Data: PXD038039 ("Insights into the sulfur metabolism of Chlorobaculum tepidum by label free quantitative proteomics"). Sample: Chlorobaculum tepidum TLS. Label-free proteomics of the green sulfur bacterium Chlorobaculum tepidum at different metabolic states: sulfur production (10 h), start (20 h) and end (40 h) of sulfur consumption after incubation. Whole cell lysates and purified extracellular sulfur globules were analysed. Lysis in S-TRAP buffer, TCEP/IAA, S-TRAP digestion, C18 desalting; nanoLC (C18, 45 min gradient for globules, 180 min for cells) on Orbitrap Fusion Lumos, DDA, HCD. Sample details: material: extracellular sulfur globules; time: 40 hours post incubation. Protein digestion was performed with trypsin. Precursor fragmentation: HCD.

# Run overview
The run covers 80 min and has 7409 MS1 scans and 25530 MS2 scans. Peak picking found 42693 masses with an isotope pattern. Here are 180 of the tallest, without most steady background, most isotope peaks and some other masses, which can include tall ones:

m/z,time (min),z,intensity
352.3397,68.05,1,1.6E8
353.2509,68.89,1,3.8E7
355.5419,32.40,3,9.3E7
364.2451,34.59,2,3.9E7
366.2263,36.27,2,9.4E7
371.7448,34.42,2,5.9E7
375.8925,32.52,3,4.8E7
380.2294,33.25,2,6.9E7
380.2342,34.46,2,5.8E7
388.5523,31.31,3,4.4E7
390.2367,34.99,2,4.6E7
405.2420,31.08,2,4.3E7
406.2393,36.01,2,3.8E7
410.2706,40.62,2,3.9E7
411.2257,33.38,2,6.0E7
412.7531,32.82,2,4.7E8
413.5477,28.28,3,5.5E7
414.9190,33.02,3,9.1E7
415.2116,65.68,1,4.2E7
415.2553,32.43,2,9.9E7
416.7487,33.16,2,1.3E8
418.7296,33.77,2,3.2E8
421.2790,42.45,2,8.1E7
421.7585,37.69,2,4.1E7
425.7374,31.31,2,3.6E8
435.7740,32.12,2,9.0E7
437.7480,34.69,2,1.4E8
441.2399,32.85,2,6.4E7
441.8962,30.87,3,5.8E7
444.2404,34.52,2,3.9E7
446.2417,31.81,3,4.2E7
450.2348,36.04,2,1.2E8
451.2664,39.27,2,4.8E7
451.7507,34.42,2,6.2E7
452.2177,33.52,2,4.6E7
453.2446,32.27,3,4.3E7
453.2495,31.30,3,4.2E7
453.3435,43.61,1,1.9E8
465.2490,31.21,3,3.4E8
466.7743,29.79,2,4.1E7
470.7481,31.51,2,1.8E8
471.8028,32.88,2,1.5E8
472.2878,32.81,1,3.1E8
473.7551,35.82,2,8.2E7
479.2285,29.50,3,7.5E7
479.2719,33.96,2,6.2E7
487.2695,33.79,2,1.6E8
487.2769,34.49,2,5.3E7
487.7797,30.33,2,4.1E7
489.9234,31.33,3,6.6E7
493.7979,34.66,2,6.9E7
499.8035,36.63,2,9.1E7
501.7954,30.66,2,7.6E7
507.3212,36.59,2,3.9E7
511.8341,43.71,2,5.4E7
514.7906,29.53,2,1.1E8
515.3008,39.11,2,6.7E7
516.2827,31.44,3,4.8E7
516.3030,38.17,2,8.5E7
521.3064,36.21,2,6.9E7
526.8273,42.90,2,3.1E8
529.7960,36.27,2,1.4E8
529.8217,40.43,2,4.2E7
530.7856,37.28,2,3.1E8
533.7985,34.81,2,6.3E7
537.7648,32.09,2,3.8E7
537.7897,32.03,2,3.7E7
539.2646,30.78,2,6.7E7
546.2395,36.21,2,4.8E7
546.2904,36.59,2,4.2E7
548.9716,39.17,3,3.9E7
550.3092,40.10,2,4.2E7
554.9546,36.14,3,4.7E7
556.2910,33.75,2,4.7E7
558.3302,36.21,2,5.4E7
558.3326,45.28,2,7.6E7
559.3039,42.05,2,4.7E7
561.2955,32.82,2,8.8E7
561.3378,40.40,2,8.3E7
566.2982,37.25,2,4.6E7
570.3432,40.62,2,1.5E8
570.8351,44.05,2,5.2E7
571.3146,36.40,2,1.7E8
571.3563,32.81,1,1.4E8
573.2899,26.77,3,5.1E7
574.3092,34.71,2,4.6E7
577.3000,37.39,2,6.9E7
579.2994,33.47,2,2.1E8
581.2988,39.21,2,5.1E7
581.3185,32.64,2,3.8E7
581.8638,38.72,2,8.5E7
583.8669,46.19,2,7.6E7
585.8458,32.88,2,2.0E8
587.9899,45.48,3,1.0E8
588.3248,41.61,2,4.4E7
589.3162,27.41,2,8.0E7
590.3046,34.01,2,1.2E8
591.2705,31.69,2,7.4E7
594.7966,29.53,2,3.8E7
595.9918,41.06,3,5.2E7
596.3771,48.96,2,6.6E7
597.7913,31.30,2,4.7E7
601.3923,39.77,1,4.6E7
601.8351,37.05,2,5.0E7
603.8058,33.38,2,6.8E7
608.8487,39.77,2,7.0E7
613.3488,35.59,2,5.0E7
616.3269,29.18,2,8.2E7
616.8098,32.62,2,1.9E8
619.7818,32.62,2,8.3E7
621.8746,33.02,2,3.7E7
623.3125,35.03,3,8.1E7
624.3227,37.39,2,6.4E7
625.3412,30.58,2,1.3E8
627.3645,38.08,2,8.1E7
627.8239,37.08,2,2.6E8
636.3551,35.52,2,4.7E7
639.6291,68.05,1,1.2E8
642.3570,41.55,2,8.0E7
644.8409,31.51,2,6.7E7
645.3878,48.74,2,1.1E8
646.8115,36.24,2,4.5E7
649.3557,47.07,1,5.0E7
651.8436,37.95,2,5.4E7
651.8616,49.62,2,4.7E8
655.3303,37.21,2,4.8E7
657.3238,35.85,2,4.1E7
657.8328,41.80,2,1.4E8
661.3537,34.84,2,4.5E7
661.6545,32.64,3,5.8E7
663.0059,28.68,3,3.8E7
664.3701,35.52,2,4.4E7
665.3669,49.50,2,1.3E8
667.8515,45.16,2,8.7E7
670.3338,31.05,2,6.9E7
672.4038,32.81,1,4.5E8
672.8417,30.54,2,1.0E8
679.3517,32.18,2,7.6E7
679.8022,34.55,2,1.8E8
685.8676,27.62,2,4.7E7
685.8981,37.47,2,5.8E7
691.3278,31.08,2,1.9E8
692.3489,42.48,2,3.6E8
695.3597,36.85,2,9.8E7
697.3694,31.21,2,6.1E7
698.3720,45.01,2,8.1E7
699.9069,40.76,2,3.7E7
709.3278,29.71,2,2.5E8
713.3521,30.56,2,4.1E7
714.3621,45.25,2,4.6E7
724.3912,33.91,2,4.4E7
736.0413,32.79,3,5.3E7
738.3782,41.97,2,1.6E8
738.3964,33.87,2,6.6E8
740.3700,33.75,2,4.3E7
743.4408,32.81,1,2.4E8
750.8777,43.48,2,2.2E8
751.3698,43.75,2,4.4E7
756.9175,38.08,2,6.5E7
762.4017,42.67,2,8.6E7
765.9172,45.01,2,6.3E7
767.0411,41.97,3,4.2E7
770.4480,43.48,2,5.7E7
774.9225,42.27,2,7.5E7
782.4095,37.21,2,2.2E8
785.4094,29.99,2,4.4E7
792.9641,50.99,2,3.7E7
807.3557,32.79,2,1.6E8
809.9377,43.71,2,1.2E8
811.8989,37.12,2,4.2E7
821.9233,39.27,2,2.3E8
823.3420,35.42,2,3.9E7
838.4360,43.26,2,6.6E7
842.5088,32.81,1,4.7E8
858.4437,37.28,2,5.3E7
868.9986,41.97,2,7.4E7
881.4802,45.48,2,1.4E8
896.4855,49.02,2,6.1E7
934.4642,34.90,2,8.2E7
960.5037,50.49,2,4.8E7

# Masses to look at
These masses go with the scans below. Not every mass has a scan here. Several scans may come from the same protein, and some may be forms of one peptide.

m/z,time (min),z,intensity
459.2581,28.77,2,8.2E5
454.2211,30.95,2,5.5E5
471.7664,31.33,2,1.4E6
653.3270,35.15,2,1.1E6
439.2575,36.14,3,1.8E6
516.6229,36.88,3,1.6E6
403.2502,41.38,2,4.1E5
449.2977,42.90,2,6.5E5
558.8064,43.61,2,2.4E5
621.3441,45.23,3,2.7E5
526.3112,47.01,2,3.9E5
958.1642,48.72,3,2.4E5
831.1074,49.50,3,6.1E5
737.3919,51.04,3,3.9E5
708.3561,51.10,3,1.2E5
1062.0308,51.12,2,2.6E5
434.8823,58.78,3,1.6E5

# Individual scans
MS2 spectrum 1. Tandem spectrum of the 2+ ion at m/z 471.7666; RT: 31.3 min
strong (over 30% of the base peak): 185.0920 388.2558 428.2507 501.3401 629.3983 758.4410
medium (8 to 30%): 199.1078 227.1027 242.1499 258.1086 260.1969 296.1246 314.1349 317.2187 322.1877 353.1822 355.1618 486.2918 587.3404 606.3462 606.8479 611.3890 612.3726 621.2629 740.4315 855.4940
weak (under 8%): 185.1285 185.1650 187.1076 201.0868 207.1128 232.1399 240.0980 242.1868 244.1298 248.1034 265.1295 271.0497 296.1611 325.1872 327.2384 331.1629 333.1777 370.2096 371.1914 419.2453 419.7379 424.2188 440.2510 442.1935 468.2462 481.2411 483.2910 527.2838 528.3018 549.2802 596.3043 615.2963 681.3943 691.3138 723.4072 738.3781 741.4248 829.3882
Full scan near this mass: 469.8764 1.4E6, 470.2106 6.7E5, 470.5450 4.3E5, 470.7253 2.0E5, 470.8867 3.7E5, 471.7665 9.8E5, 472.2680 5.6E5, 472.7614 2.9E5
Leading candidate: SPEQIAGLK
Estimated probability: 99%
Fragment matches:
260.1969,y(2)+
317.2187,y(3)+
388.2558,y(4)+
501.3401,y(5)+
629.3983,y(6)+
758.4410,y(7)+
855.4940,y(8)+
428.2507,y(8)++
185.0920,b(2)+
314.1349,b(3)+
442.1935,b(4)+
242.1868,y(2)-H2O+
612.3726,y(6)-NH3+
740.4315,y(7)-H2O+
419.2453,y(8)-H2O++
419.7379,y(8)-NH3++
296.1246,b(3)-H2O+
185.1285,internal IA
199.1078,internal PE-CO
227.1027,internal PE
240.0980,internal EQ-H2O
242.1499,internal QI
258.1086,internal EQ
353.1822,internal EQI-H2O
355.1618,internal PEQ
370.2096,internal QIAG
371.1914,internal EQI
468.2462,internal PEQI
596.3043,internal PEQIAG

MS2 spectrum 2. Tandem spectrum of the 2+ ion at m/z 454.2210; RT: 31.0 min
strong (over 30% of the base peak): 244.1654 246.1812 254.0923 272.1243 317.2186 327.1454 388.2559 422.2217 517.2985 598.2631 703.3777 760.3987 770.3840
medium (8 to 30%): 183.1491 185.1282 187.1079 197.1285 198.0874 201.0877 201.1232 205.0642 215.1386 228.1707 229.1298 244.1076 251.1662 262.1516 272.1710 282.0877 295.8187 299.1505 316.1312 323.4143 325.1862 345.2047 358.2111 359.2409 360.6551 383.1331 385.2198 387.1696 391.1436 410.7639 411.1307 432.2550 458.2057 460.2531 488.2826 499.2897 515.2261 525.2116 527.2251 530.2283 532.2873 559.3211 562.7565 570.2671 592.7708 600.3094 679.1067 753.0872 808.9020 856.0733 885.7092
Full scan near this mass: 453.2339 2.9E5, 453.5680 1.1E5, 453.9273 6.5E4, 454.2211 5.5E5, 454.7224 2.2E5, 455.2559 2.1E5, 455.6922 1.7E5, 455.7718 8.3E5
Leading candidate: M(ox)GWEAAVK
Estimated probability: 99%
Fragment matches:
246.1812,y(2)+
317.2186,y(3)+
388.2559,y(4)+
517.2985,y(5)+
703.3777,y(6)+
760.3987,y(7)+
205.0642,b(2)+
391.1436,b(3)+
228.1707,y(2)-H2O+
499.2897,y(5)-H2O+
327.1454,b(3)-CH4SO+
527.2251,b(5)-CH4SO+
598.2631,b(6)-CH4SO+
422.2217,p-CH4SO++
272.1243,internal EAA
387.1696,internal WEA
458.2057,internal WEAA

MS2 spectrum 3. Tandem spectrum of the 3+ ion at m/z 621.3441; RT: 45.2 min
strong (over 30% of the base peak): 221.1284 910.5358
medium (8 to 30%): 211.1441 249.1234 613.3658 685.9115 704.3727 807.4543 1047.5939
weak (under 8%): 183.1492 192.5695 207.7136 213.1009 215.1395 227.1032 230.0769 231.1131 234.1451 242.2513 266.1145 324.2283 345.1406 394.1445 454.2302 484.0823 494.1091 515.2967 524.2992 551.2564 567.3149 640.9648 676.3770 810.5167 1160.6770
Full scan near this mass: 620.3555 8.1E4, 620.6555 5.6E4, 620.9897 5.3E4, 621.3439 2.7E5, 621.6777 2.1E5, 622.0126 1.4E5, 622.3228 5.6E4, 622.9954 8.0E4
Leading candidate: FTGGEPLLHPSIPELVR
Estimated probability: 90%
Fragment matches:
613.3658,y(5)+
910.5358,y(8)+
1047.5939,y(9)+
524.2992,y(9)++
1160.6770,y(10)+
685.9115,y(12)++
807.4543,y(15)++
249.1234,b(2)+
515.2967,y(9)-H2O++
231.1131,b(2)-H2O+
221.1284,a(2)+
183.1492,internal PL-CO
211.1441,internal PL
227.1032,internal EP
324.2283,internal PLL
345.1406,internal TGGE

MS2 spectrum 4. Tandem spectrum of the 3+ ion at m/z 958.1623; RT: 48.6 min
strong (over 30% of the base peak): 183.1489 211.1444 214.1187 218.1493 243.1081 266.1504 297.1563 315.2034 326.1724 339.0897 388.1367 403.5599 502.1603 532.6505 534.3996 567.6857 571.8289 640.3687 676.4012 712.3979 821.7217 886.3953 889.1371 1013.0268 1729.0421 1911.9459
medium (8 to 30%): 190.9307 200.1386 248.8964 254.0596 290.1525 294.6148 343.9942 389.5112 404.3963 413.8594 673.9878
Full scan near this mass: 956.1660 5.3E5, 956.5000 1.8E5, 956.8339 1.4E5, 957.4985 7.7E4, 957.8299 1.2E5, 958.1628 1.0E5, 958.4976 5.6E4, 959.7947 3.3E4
Leading candidate: none found

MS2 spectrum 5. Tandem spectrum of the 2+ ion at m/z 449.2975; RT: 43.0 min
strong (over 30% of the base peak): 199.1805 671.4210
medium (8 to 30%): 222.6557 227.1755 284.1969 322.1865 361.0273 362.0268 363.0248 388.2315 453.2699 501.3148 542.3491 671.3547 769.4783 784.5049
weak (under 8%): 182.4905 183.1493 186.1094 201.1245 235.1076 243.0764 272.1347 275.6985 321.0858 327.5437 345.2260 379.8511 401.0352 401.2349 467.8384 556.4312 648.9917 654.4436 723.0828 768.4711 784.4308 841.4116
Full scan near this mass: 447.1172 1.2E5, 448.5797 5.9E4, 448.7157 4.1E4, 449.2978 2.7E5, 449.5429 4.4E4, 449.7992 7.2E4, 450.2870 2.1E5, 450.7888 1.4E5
Leading candidate: LLGLIVNR
Estimated probability: 99%
Fragment matches:
388.2315,y(3)+
501.3148,y(4)+
671.4210,y(6)+
784.5049,y(7)+
227.1755,b(2)+
284.1969,b(3)+
272.1347,y(2)-NH3+
199.1805,a(2)+

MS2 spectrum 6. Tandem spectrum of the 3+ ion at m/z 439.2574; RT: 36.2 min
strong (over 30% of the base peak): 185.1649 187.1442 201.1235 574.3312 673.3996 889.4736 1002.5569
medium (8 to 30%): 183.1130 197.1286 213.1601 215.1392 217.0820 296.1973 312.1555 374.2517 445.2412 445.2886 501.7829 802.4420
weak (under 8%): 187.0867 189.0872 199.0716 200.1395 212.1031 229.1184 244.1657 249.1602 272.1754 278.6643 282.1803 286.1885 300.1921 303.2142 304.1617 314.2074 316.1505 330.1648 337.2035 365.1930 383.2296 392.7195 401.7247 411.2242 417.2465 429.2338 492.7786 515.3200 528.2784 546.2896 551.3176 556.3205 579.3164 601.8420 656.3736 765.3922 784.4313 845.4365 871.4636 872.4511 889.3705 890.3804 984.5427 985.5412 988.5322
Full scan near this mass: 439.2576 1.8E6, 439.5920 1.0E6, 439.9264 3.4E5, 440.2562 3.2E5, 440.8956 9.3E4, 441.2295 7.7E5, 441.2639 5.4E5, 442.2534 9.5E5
Leading candidate: ITVLSEVEAAKR
Estimated probability: 99%
Fragment matches:
303.2142,y(2)+
374.2517,y(3)+
445.2886,y(4)+
574.3312,y(5)+
673.3996,y(6)+
337.2035,y(6)++
802.4420,y(7)+
401.7247,y(7)++
889.4736,y(8)+
445.2412,y(8)++
1002.5569,y(9)+
501.7829,y(9)++
551.3176,y(10)++
601.8420,y(11)++
215.1392,b(2)+
314.2074,b(3)+
286.1885,y(2)-NH3+
556.3205,y(5)-H2O+
278.6643,y(5)-H2O++
656.3736,y(6)-NH3+
784.4313,y(7)-H2O+
392.7195,y(7)-H2O++
872.4511,y(8)-NH3+
984.5427,y(9)-H2O+
985.5412,y(9)-NH3+
492.7786,y(9)-H2O++
197.1286,b(2)-H2O+
296.1973,b(3)-H2O+
187.1442,a(2)+
183.1130,internal TV-H2O
185.1649,internal VL-CO
189.0872,internal SE-CO
199.0716,internal SE-H2O
200.1395,internal AK
201.1235,internal TV
213.1601,internal VL
217.0820,internal SE
229.1184,internal EV
282.1803,internal VLS-H2O
300.1921,internal VLS
312.1555,internal LSE-H2O
316.1505,internal SEV
330.1648,internal LSE
429.2338,internal VLSE

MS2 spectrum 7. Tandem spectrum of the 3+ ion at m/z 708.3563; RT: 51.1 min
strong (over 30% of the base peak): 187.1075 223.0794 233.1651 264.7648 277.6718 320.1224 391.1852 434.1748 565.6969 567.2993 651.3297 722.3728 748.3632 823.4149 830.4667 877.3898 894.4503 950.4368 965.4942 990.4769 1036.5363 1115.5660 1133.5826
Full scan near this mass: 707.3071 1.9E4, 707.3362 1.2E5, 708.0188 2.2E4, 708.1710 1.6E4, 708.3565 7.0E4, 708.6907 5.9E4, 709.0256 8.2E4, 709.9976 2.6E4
Leading candidate: LFGDVSEELPAAATADELFK
Estimated probability: 90%
Fragment matches:
651.3297,y(5)+
722.3728,y(6)+
823.4149,y(7)+
894.4503,y(8)+
965.4942,y(9)+
1036.5363,y(10)+
1133.5826,y(11)+
567.2993,y(11)++
748.3632,b(7)+
877.3898,b(8)+
990.4769,b(9)+
1115.5660,y(11)-H2O+
233.1651,a(2)+
187.1075,internal VS
320.1224,internal FGD

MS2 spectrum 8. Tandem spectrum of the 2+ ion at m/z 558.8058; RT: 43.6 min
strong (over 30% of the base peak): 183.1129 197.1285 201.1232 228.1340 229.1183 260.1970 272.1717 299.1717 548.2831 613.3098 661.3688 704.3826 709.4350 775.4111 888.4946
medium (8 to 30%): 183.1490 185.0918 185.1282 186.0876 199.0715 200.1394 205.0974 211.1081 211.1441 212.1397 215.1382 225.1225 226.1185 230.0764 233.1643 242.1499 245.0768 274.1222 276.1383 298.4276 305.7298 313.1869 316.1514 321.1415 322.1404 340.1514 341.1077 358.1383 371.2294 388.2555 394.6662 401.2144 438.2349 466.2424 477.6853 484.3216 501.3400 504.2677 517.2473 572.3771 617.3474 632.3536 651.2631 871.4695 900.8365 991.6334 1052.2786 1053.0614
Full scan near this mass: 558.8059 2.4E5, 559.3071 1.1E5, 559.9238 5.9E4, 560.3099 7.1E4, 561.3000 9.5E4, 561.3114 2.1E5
Leading candidate: EVINLFEPR
Estimated probability: 99%
Fragment matches:
272.1717,y(2)+
401.2144,y(3)+
548.2831,y(4)+
661.3688,y(5)+
775.4111,y(6)+
888.4946,y(7)+
229.1183,b(2)+
871.4695,y(7)-NH3+
211.1081,b(2)-H2O+
438.2349,b(4)-H2O+
201.1232,a(2)+

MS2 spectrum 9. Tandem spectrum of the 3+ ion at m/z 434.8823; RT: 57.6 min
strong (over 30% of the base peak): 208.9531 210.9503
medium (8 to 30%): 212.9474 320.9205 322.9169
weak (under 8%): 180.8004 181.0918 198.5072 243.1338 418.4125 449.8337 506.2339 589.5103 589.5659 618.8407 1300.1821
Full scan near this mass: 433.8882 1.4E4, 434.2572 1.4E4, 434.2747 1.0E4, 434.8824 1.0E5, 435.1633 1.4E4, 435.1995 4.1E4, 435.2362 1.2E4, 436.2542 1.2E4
Leading candidate: no reliable match

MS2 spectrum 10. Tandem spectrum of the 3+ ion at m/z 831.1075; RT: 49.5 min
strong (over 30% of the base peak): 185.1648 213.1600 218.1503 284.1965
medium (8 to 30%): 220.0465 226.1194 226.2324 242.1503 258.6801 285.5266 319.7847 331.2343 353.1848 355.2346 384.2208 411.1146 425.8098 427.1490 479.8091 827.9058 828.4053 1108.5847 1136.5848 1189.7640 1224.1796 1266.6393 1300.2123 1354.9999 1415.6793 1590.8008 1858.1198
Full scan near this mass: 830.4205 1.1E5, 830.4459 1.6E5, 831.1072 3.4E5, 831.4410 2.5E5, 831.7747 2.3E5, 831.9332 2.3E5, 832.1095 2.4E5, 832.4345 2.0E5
Leading candidate: unknown

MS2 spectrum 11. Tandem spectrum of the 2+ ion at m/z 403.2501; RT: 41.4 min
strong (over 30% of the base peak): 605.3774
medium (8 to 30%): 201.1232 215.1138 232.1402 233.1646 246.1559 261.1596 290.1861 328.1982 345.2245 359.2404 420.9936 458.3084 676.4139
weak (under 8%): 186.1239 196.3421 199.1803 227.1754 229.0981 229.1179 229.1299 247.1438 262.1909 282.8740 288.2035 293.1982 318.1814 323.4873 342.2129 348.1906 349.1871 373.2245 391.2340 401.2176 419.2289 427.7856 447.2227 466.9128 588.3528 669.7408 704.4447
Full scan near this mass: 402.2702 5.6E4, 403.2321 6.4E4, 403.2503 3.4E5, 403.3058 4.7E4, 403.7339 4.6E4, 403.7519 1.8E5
Leading candidate: TVFLLGR
Estimated probability: 99%
Fragment matches:
232.1402,y(2)+
345.2245,y(3)+
458.3084,y(4)+
605.3774,y(5)+
704.4447,y(6)+
201.1232,b(2)+
348.1906,b(3)+
215.1138,y(2)-NH3+
328.1982,y(3)-NH3+
588.3528,y(5)-NH3+
199.1803,internal LL-CO
227.1754,internal LL
233.1646,internal FL-CO
247.1438,internal VF
261.1596,internal FL

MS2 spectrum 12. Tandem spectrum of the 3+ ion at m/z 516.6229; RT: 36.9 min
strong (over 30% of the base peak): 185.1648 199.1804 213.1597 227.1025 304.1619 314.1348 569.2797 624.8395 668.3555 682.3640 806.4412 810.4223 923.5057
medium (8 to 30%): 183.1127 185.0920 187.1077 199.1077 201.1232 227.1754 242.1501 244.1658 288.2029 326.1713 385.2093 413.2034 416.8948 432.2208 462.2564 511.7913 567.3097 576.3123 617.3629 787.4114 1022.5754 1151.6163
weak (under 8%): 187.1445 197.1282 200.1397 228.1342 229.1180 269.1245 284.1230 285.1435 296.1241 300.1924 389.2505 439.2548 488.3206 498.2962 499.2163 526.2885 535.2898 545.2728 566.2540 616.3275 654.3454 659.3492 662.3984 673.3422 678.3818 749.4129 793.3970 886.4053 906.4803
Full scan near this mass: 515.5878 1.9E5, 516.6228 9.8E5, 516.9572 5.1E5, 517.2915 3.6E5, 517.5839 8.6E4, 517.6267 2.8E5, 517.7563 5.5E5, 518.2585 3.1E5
Leading candidate: IVSPEVLQLHQER
Estimated probability: 99%
Fragment matches:
304.1619,y(2)+
432.2208,y(3)+
569.2797,y(4)+
285.1435,y(4)++
682.3640,y(5)+
810.4223,y(6)+
923.5057,y(7)+
462.2564,y(7)++
1022.5754,y(8)+
511.7913,y(8)++
1151.6163,y(9)+
576.3123,y(9)++
624.8395,y(10)++
416.8948,y(10)+++
668.3555,y(11)++
213.1597,b(2)+
300.1924,b(3)+
526.2885,b(5)+
793.3970,y(6)-NH3+
906.4803,y(7)-NH3+
567.3097,y(9)-H2O++
616.3275,y(10)-NH3++
659.3492,y(11)-H2O++
185.1648,a(2)+
498.2962,a(5)+
185.0920,internal SP
187.1077,internal VS
199.1077,internal PE-CO
201.1232,internal EV-CO
227.1025,internal PE
229.1180,internal EV
242.1501,internal LQ
296.1241,internal SPE-H2O
314.1348,internal SPE
326.1713,internal PEV
413.2034,internal VSPE
439.2548,internal PEVL

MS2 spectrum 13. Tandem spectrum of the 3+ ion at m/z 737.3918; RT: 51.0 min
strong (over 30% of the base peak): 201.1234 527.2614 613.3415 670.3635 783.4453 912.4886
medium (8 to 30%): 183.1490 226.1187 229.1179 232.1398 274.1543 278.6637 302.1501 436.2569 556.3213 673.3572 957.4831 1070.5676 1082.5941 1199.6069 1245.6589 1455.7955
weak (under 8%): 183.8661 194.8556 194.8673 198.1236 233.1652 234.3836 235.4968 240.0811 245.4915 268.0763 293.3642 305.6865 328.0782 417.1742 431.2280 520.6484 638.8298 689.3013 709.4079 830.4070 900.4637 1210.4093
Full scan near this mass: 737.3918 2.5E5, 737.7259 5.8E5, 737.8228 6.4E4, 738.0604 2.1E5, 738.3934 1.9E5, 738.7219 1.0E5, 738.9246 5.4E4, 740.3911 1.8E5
Leading candidate: DIPGFPQPIYGIELGGPQVGR
Estimated probability: 99%
Fragment matches:
232.1398,y(2)+
556.3213,y(5)+
278.6637,y(5)++
613.3415,y(6)+
670.3635,y(7)+
783.4453,y(8)+
912.4886,y(9)+
1082.5941,y(11)+
1245.6589,y(12)+
1455.7955,y(14)+
229.1179,b(2)+
201.1234,a(2)+
198.1236,internal PQ-CO
226.1187,internal PQ
302.1501,internal PGF
431.2280,internal PIYG
436.2569,internal PQPI
527.2614,internal PGFPQ
673.3572,internal PIYGIE

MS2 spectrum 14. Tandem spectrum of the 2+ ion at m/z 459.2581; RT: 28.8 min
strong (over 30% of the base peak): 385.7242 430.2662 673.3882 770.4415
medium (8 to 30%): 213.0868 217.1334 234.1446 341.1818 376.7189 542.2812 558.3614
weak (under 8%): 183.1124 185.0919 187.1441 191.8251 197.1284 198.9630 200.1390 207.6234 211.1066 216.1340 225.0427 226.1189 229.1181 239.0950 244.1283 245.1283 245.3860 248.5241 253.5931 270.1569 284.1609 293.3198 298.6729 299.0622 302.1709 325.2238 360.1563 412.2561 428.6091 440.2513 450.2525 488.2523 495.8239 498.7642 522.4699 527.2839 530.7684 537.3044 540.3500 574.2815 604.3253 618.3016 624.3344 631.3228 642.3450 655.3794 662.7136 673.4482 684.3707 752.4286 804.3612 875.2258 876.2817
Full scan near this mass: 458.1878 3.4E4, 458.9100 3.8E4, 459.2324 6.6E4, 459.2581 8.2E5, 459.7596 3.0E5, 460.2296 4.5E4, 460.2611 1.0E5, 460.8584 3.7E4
Leading candidate: FPDKPVSK
Estimated probability: 99%
Fragment matches:
234.1446,y(2)+
430.2662,y(4)+
558.3614,y(5)+
673.3882,y(6)+
770.4415,y(7)+
385.7242,y(7)++
245.1283,b(2)+
360.1563,b(3)+
488.2523,b(4)+
684.3707,b(6)+
216.1340,y(2)-H2O+
412.2561,y(4)-H2O+
540.3500,y(5)-H2O+
655.3794,y(6)-H2O+
752.4286,y(7)-H2O+
376.7189,y(7)-H2O++
217.1334,a(2)+
450.2525,p-H2O++
185.0919,internal PD-CO
197.1284,internal PV
213.0868,internal PD
244.1283,internal DK
284.1609,internal PVS
325.2238,internal KPV
341.1818,internal PDK
440.2513,internal DKPV
537.3044,internal PDKPV
624.3344,internal PDKPVS

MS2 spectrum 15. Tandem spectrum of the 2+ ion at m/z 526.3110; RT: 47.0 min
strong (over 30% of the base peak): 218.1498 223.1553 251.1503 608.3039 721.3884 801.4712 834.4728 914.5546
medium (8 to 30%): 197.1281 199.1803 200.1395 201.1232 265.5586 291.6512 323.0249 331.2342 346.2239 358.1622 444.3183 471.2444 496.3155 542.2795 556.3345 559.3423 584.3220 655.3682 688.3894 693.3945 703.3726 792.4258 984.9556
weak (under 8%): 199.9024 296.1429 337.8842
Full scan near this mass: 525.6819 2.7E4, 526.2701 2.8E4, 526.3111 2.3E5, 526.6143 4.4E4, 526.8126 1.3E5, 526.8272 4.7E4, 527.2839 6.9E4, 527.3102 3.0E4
Leading candidate: HLLEDLLAK
Estimated probability: 99%
Fragment matches:
218.1498,y(2)+
331.2342,y(3)+
444.3183,y(4)+
559.3423,y(5)+
688.3894,y(6)+
801.4712,y(7)+
914.5546,y(8)+
251.1503,b(2)+
608.3039,b(5)+
721.3884,b(6)+
834.4728,b(7)+
200.1395,y(2)-H2O+
201.1232,y(2)-NH3+
346.2239,b(3)-H2O+
703.3726,b(6)-H2O+
223.1553,a(2)+
693.3945,a(6)+
358.1622,internal LED
471.2444,internal LLED

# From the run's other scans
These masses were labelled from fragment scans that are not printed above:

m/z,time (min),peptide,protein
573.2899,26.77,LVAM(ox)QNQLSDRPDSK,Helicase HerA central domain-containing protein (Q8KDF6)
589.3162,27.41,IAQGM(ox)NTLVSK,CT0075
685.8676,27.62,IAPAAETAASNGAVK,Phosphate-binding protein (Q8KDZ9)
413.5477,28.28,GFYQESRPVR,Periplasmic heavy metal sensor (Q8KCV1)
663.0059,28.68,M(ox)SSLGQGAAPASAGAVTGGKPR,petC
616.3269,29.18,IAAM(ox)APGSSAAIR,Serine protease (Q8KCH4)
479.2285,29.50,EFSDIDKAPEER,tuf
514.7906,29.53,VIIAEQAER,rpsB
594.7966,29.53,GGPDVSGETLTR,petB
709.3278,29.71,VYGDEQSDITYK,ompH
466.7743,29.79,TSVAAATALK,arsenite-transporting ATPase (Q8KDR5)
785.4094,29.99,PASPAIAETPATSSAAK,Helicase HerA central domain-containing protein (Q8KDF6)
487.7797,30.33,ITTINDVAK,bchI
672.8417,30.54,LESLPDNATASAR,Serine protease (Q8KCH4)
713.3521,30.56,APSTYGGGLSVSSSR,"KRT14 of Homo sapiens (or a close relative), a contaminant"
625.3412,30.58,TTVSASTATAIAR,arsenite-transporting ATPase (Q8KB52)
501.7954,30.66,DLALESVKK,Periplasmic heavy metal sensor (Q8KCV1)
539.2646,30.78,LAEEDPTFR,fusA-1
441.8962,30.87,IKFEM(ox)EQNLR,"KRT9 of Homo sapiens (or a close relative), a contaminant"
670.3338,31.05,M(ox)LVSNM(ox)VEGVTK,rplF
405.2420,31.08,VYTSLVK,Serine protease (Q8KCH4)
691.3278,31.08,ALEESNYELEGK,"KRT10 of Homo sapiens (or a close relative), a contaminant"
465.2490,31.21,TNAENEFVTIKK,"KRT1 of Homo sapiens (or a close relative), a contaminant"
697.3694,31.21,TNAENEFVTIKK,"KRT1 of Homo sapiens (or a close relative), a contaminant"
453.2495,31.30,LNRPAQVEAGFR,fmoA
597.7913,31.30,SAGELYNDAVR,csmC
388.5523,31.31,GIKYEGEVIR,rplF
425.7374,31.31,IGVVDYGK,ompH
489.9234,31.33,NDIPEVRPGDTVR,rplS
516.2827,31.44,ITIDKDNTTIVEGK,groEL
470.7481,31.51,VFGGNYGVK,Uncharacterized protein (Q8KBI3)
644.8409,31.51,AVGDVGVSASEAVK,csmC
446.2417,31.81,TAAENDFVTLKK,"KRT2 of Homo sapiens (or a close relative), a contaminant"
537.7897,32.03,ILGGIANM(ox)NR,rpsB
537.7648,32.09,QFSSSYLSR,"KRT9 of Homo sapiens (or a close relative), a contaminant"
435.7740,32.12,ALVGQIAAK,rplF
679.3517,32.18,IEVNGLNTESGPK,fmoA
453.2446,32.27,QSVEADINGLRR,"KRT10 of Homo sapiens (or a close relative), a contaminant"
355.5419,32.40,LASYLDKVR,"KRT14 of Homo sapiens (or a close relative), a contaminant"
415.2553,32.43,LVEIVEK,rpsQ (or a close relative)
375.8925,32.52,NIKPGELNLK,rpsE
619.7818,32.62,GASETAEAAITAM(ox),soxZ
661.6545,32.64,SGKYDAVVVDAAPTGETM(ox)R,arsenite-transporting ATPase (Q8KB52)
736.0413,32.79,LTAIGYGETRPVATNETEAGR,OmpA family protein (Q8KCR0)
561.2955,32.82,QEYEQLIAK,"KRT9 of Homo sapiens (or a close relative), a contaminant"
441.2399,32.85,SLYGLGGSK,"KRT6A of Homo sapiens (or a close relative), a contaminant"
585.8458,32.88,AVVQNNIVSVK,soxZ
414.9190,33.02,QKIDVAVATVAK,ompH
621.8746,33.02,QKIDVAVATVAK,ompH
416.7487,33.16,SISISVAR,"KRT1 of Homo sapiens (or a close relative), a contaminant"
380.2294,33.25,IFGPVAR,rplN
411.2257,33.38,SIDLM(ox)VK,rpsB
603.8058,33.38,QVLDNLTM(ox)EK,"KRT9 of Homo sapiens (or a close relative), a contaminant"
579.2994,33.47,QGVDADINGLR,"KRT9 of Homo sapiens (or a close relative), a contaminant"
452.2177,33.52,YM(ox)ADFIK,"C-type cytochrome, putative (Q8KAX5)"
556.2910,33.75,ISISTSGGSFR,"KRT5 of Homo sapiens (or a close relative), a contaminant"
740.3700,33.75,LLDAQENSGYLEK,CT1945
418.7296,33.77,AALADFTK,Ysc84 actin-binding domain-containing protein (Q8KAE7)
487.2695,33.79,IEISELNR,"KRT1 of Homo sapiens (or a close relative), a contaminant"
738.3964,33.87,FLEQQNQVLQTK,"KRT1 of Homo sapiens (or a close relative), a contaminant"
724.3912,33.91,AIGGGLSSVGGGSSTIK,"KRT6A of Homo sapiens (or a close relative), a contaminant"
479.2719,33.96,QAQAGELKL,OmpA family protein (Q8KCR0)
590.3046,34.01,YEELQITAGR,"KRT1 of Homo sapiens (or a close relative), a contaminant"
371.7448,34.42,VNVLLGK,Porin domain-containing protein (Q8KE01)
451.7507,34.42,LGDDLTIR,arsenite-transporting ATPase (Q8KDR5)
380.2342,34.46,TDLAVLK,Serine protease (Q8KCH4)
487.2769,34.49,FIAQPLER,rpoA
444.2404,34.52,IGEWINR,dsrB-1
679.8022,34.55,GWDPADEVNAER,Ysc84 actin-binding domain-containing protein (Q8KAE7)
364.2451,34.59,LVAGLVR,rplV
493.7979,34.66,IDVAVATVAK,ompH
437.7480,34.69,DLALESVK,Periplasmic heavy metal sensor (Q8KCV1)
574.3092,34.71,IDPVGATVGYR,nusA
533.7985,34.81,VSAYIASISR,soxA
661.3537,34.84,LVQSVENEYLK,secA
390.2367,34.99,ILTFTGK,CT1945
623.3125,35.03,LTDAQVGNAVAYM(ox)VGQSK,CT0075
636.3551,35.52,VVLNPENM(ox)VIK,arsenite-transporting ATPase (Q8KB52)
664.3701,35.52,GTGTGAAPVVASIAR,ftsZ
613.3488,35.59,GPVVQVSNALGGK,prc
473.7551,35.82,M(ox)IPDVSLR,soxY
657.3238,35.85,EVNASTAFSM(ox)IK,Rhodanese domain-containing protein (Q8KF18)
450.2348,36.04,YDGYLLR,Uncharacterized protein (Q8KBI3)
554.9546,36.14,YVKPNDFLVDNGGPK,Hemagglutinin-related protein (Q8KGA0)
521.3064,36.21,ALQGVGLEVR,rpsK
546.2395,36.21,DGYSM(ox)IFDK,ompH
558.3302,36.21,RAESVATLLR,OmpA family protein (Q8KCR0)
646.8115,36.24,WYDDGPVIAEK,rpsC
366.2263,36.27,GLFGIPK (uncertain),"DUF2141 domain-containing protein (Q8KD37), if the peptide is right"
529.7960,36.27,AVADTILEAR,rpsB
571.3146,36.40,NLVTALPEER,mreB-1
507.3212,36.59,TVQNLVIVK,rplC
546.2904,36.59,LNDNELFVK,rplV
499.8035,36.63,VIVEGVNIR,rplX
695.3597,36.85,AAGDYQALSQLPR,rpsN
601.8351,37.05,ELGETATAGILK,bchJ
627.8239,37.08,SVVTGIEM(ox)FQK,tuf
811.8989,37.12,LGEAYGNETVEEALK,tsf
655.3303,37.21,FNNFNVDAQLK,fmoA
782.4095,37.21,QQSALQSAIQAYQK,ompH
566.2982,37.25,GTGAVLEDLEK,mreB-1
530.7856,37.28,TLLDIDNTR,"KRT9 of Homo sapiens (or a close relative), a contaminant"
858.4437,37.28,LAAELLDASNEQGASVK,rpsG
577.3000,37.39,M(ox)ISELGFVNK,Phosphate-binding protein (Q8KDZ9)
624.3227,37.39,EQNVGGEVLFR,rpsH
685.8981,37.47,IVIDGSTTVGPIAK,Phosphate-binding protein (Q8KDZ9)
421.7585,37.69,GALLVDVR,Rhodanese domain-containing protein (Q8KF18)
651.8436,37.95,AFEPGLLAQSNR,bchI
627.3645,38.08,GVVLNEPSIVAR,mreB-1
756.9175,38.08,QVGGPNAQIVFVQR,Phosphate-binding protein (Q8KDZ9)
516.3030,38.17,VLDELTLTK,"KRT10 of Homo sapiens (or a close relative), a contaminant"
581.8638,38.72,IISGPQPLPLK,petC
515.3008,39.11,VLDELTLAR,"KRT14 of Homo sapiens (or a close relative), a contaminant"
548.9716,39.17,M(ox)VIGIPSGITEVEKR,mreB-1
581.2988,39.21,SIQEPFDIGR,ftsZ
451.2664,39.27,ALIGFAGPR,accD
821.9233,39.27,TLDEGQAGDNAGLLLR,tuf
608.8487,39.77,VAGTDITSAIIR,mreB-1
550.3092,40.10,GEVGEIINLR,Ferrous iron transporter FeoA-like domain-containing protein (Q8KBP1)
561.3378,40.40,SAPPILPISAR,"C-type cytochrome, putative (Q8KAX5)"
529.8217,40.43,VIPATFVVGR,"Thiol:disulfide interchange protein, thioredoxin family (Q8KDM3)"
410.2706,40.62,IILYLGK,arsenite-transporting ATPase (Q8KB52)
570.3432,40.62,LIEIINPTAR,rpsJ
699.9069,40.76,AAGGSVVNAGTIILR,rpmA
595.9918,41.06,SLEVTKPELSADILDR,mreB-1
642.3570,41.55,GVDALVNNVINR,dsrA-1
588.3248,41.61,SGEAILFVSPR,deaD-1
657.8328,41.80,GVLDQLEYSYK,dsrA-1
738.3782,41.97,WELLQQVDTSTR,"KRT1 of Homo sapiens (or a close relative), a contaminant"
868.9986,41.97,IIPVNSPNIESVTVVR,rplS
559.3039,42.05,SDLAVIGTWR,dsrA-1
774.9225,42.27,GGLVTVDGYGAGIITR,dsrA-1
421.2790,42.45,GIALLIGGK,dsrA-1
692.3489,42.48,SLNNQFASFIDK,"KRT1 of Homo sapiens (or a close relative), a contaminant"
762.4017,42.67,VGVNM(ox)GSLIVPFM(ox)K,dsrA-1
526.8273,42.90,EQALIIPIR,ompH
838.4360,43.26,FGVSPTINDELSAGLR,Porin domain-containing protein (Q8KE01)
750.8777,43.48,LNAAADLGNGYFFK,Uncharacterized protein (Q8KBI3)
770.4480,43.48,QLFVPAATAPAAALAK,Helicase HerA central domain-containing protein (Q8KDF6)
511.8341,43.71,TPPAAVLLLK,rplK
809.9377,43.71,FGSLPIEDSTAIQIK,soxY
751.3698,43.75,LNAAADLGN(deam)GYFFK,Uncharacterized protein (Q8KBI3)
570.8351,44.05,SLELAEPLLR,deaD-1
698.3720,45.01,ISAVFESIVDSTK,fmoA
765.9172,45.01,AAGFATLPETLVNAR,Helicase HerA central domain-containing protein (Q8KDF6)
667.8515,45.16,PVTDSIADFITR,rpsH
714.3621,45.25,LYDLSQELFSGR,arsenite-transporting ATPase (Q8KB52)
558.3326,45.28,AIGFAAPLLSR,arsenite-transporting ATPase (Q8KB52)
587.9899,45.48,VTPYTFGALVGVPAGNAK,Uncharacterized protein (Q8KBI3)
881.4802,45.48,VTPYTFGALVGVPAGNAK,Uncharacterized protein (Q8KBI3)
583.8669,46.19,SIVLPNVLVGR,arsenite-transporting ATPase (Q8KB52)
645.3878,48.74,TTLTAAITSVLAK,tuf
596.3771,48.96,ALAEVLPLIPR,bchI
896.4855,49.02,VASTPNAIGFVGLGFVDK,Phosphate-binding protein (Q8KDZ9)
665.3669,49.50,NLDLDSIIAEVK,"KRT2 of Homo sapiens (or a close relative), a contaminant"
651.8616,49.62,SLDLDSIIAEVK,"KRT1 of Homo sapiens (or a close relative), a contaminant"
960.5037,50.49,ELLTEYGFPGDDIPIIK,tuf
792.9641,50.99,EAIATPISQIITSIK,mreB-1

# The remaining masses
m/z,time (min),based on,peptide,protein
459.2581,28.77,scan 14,FPDKPVSK,rplP
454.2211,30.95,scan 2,M(ox)GWEAAVK,csmX
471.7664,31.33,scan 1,SPEQIAGLK,bchX
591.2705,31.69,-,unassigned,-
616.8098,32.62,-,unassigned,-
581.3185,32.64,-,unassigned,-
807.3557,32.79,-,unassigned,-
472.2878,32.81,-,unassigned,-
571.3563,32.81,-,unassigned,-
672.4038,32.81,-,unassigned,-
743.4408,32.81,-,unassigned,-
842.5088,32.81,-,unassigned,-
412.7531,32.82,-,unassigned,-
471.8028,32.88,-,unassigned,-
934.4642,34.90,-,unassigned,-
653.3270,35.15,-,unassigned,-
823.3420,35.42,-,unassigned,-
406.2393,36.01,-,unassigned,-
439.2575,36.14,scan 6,ITVLSEVEAAKR,csmX
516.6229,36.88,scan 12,IVSPEVLQLHQER,csmX
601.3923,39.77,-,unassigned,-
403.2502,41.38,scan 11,TVFLLGR,lpxB
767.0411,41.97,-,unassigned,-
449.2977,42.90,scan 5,LLGLIVNR,bchX
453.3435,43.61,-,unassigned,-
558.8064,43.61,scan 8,EVINLFEPR,"HemX protein, putative (H2VFK3)"
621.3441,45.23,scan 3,FTGGEPLLHPSIPELVR,moaA
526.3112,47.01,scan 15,HLLEDLLAK,clpP
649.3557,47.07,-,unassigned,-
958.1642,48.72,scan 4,unassigned,-
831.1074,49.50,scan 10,unassigned,-
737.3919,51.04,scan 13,DIPGFPQPIYGIELGGPQVGR,bchX
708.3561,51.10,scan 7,LFGDVSEELPAAATADELFK,bchX
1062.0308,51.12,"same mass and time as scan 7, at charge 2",LFGDVSEELPAAATADELFK,bchX
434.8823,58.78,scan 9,unassigned,-
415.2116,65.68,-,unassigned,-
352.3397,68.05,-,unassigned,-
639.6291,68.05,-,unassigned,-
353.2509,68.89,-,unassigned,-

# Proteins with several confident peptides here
- Scans 1, 5, 7 and 13: 4 peptides of Chlorophyllide reductase, BchX subunit (bchX, Q8KCJ6). These scans cover residues 101-121, 206-213, 289-308 and 351-359 of its 384 residues.
- Scans 2, 6 and 12: 3 peptides of Chlorosome envelope protein X (csmX, Q8KEN5). These scans cover residues 87-98, 114-121 and 204-216 of its 221 residues.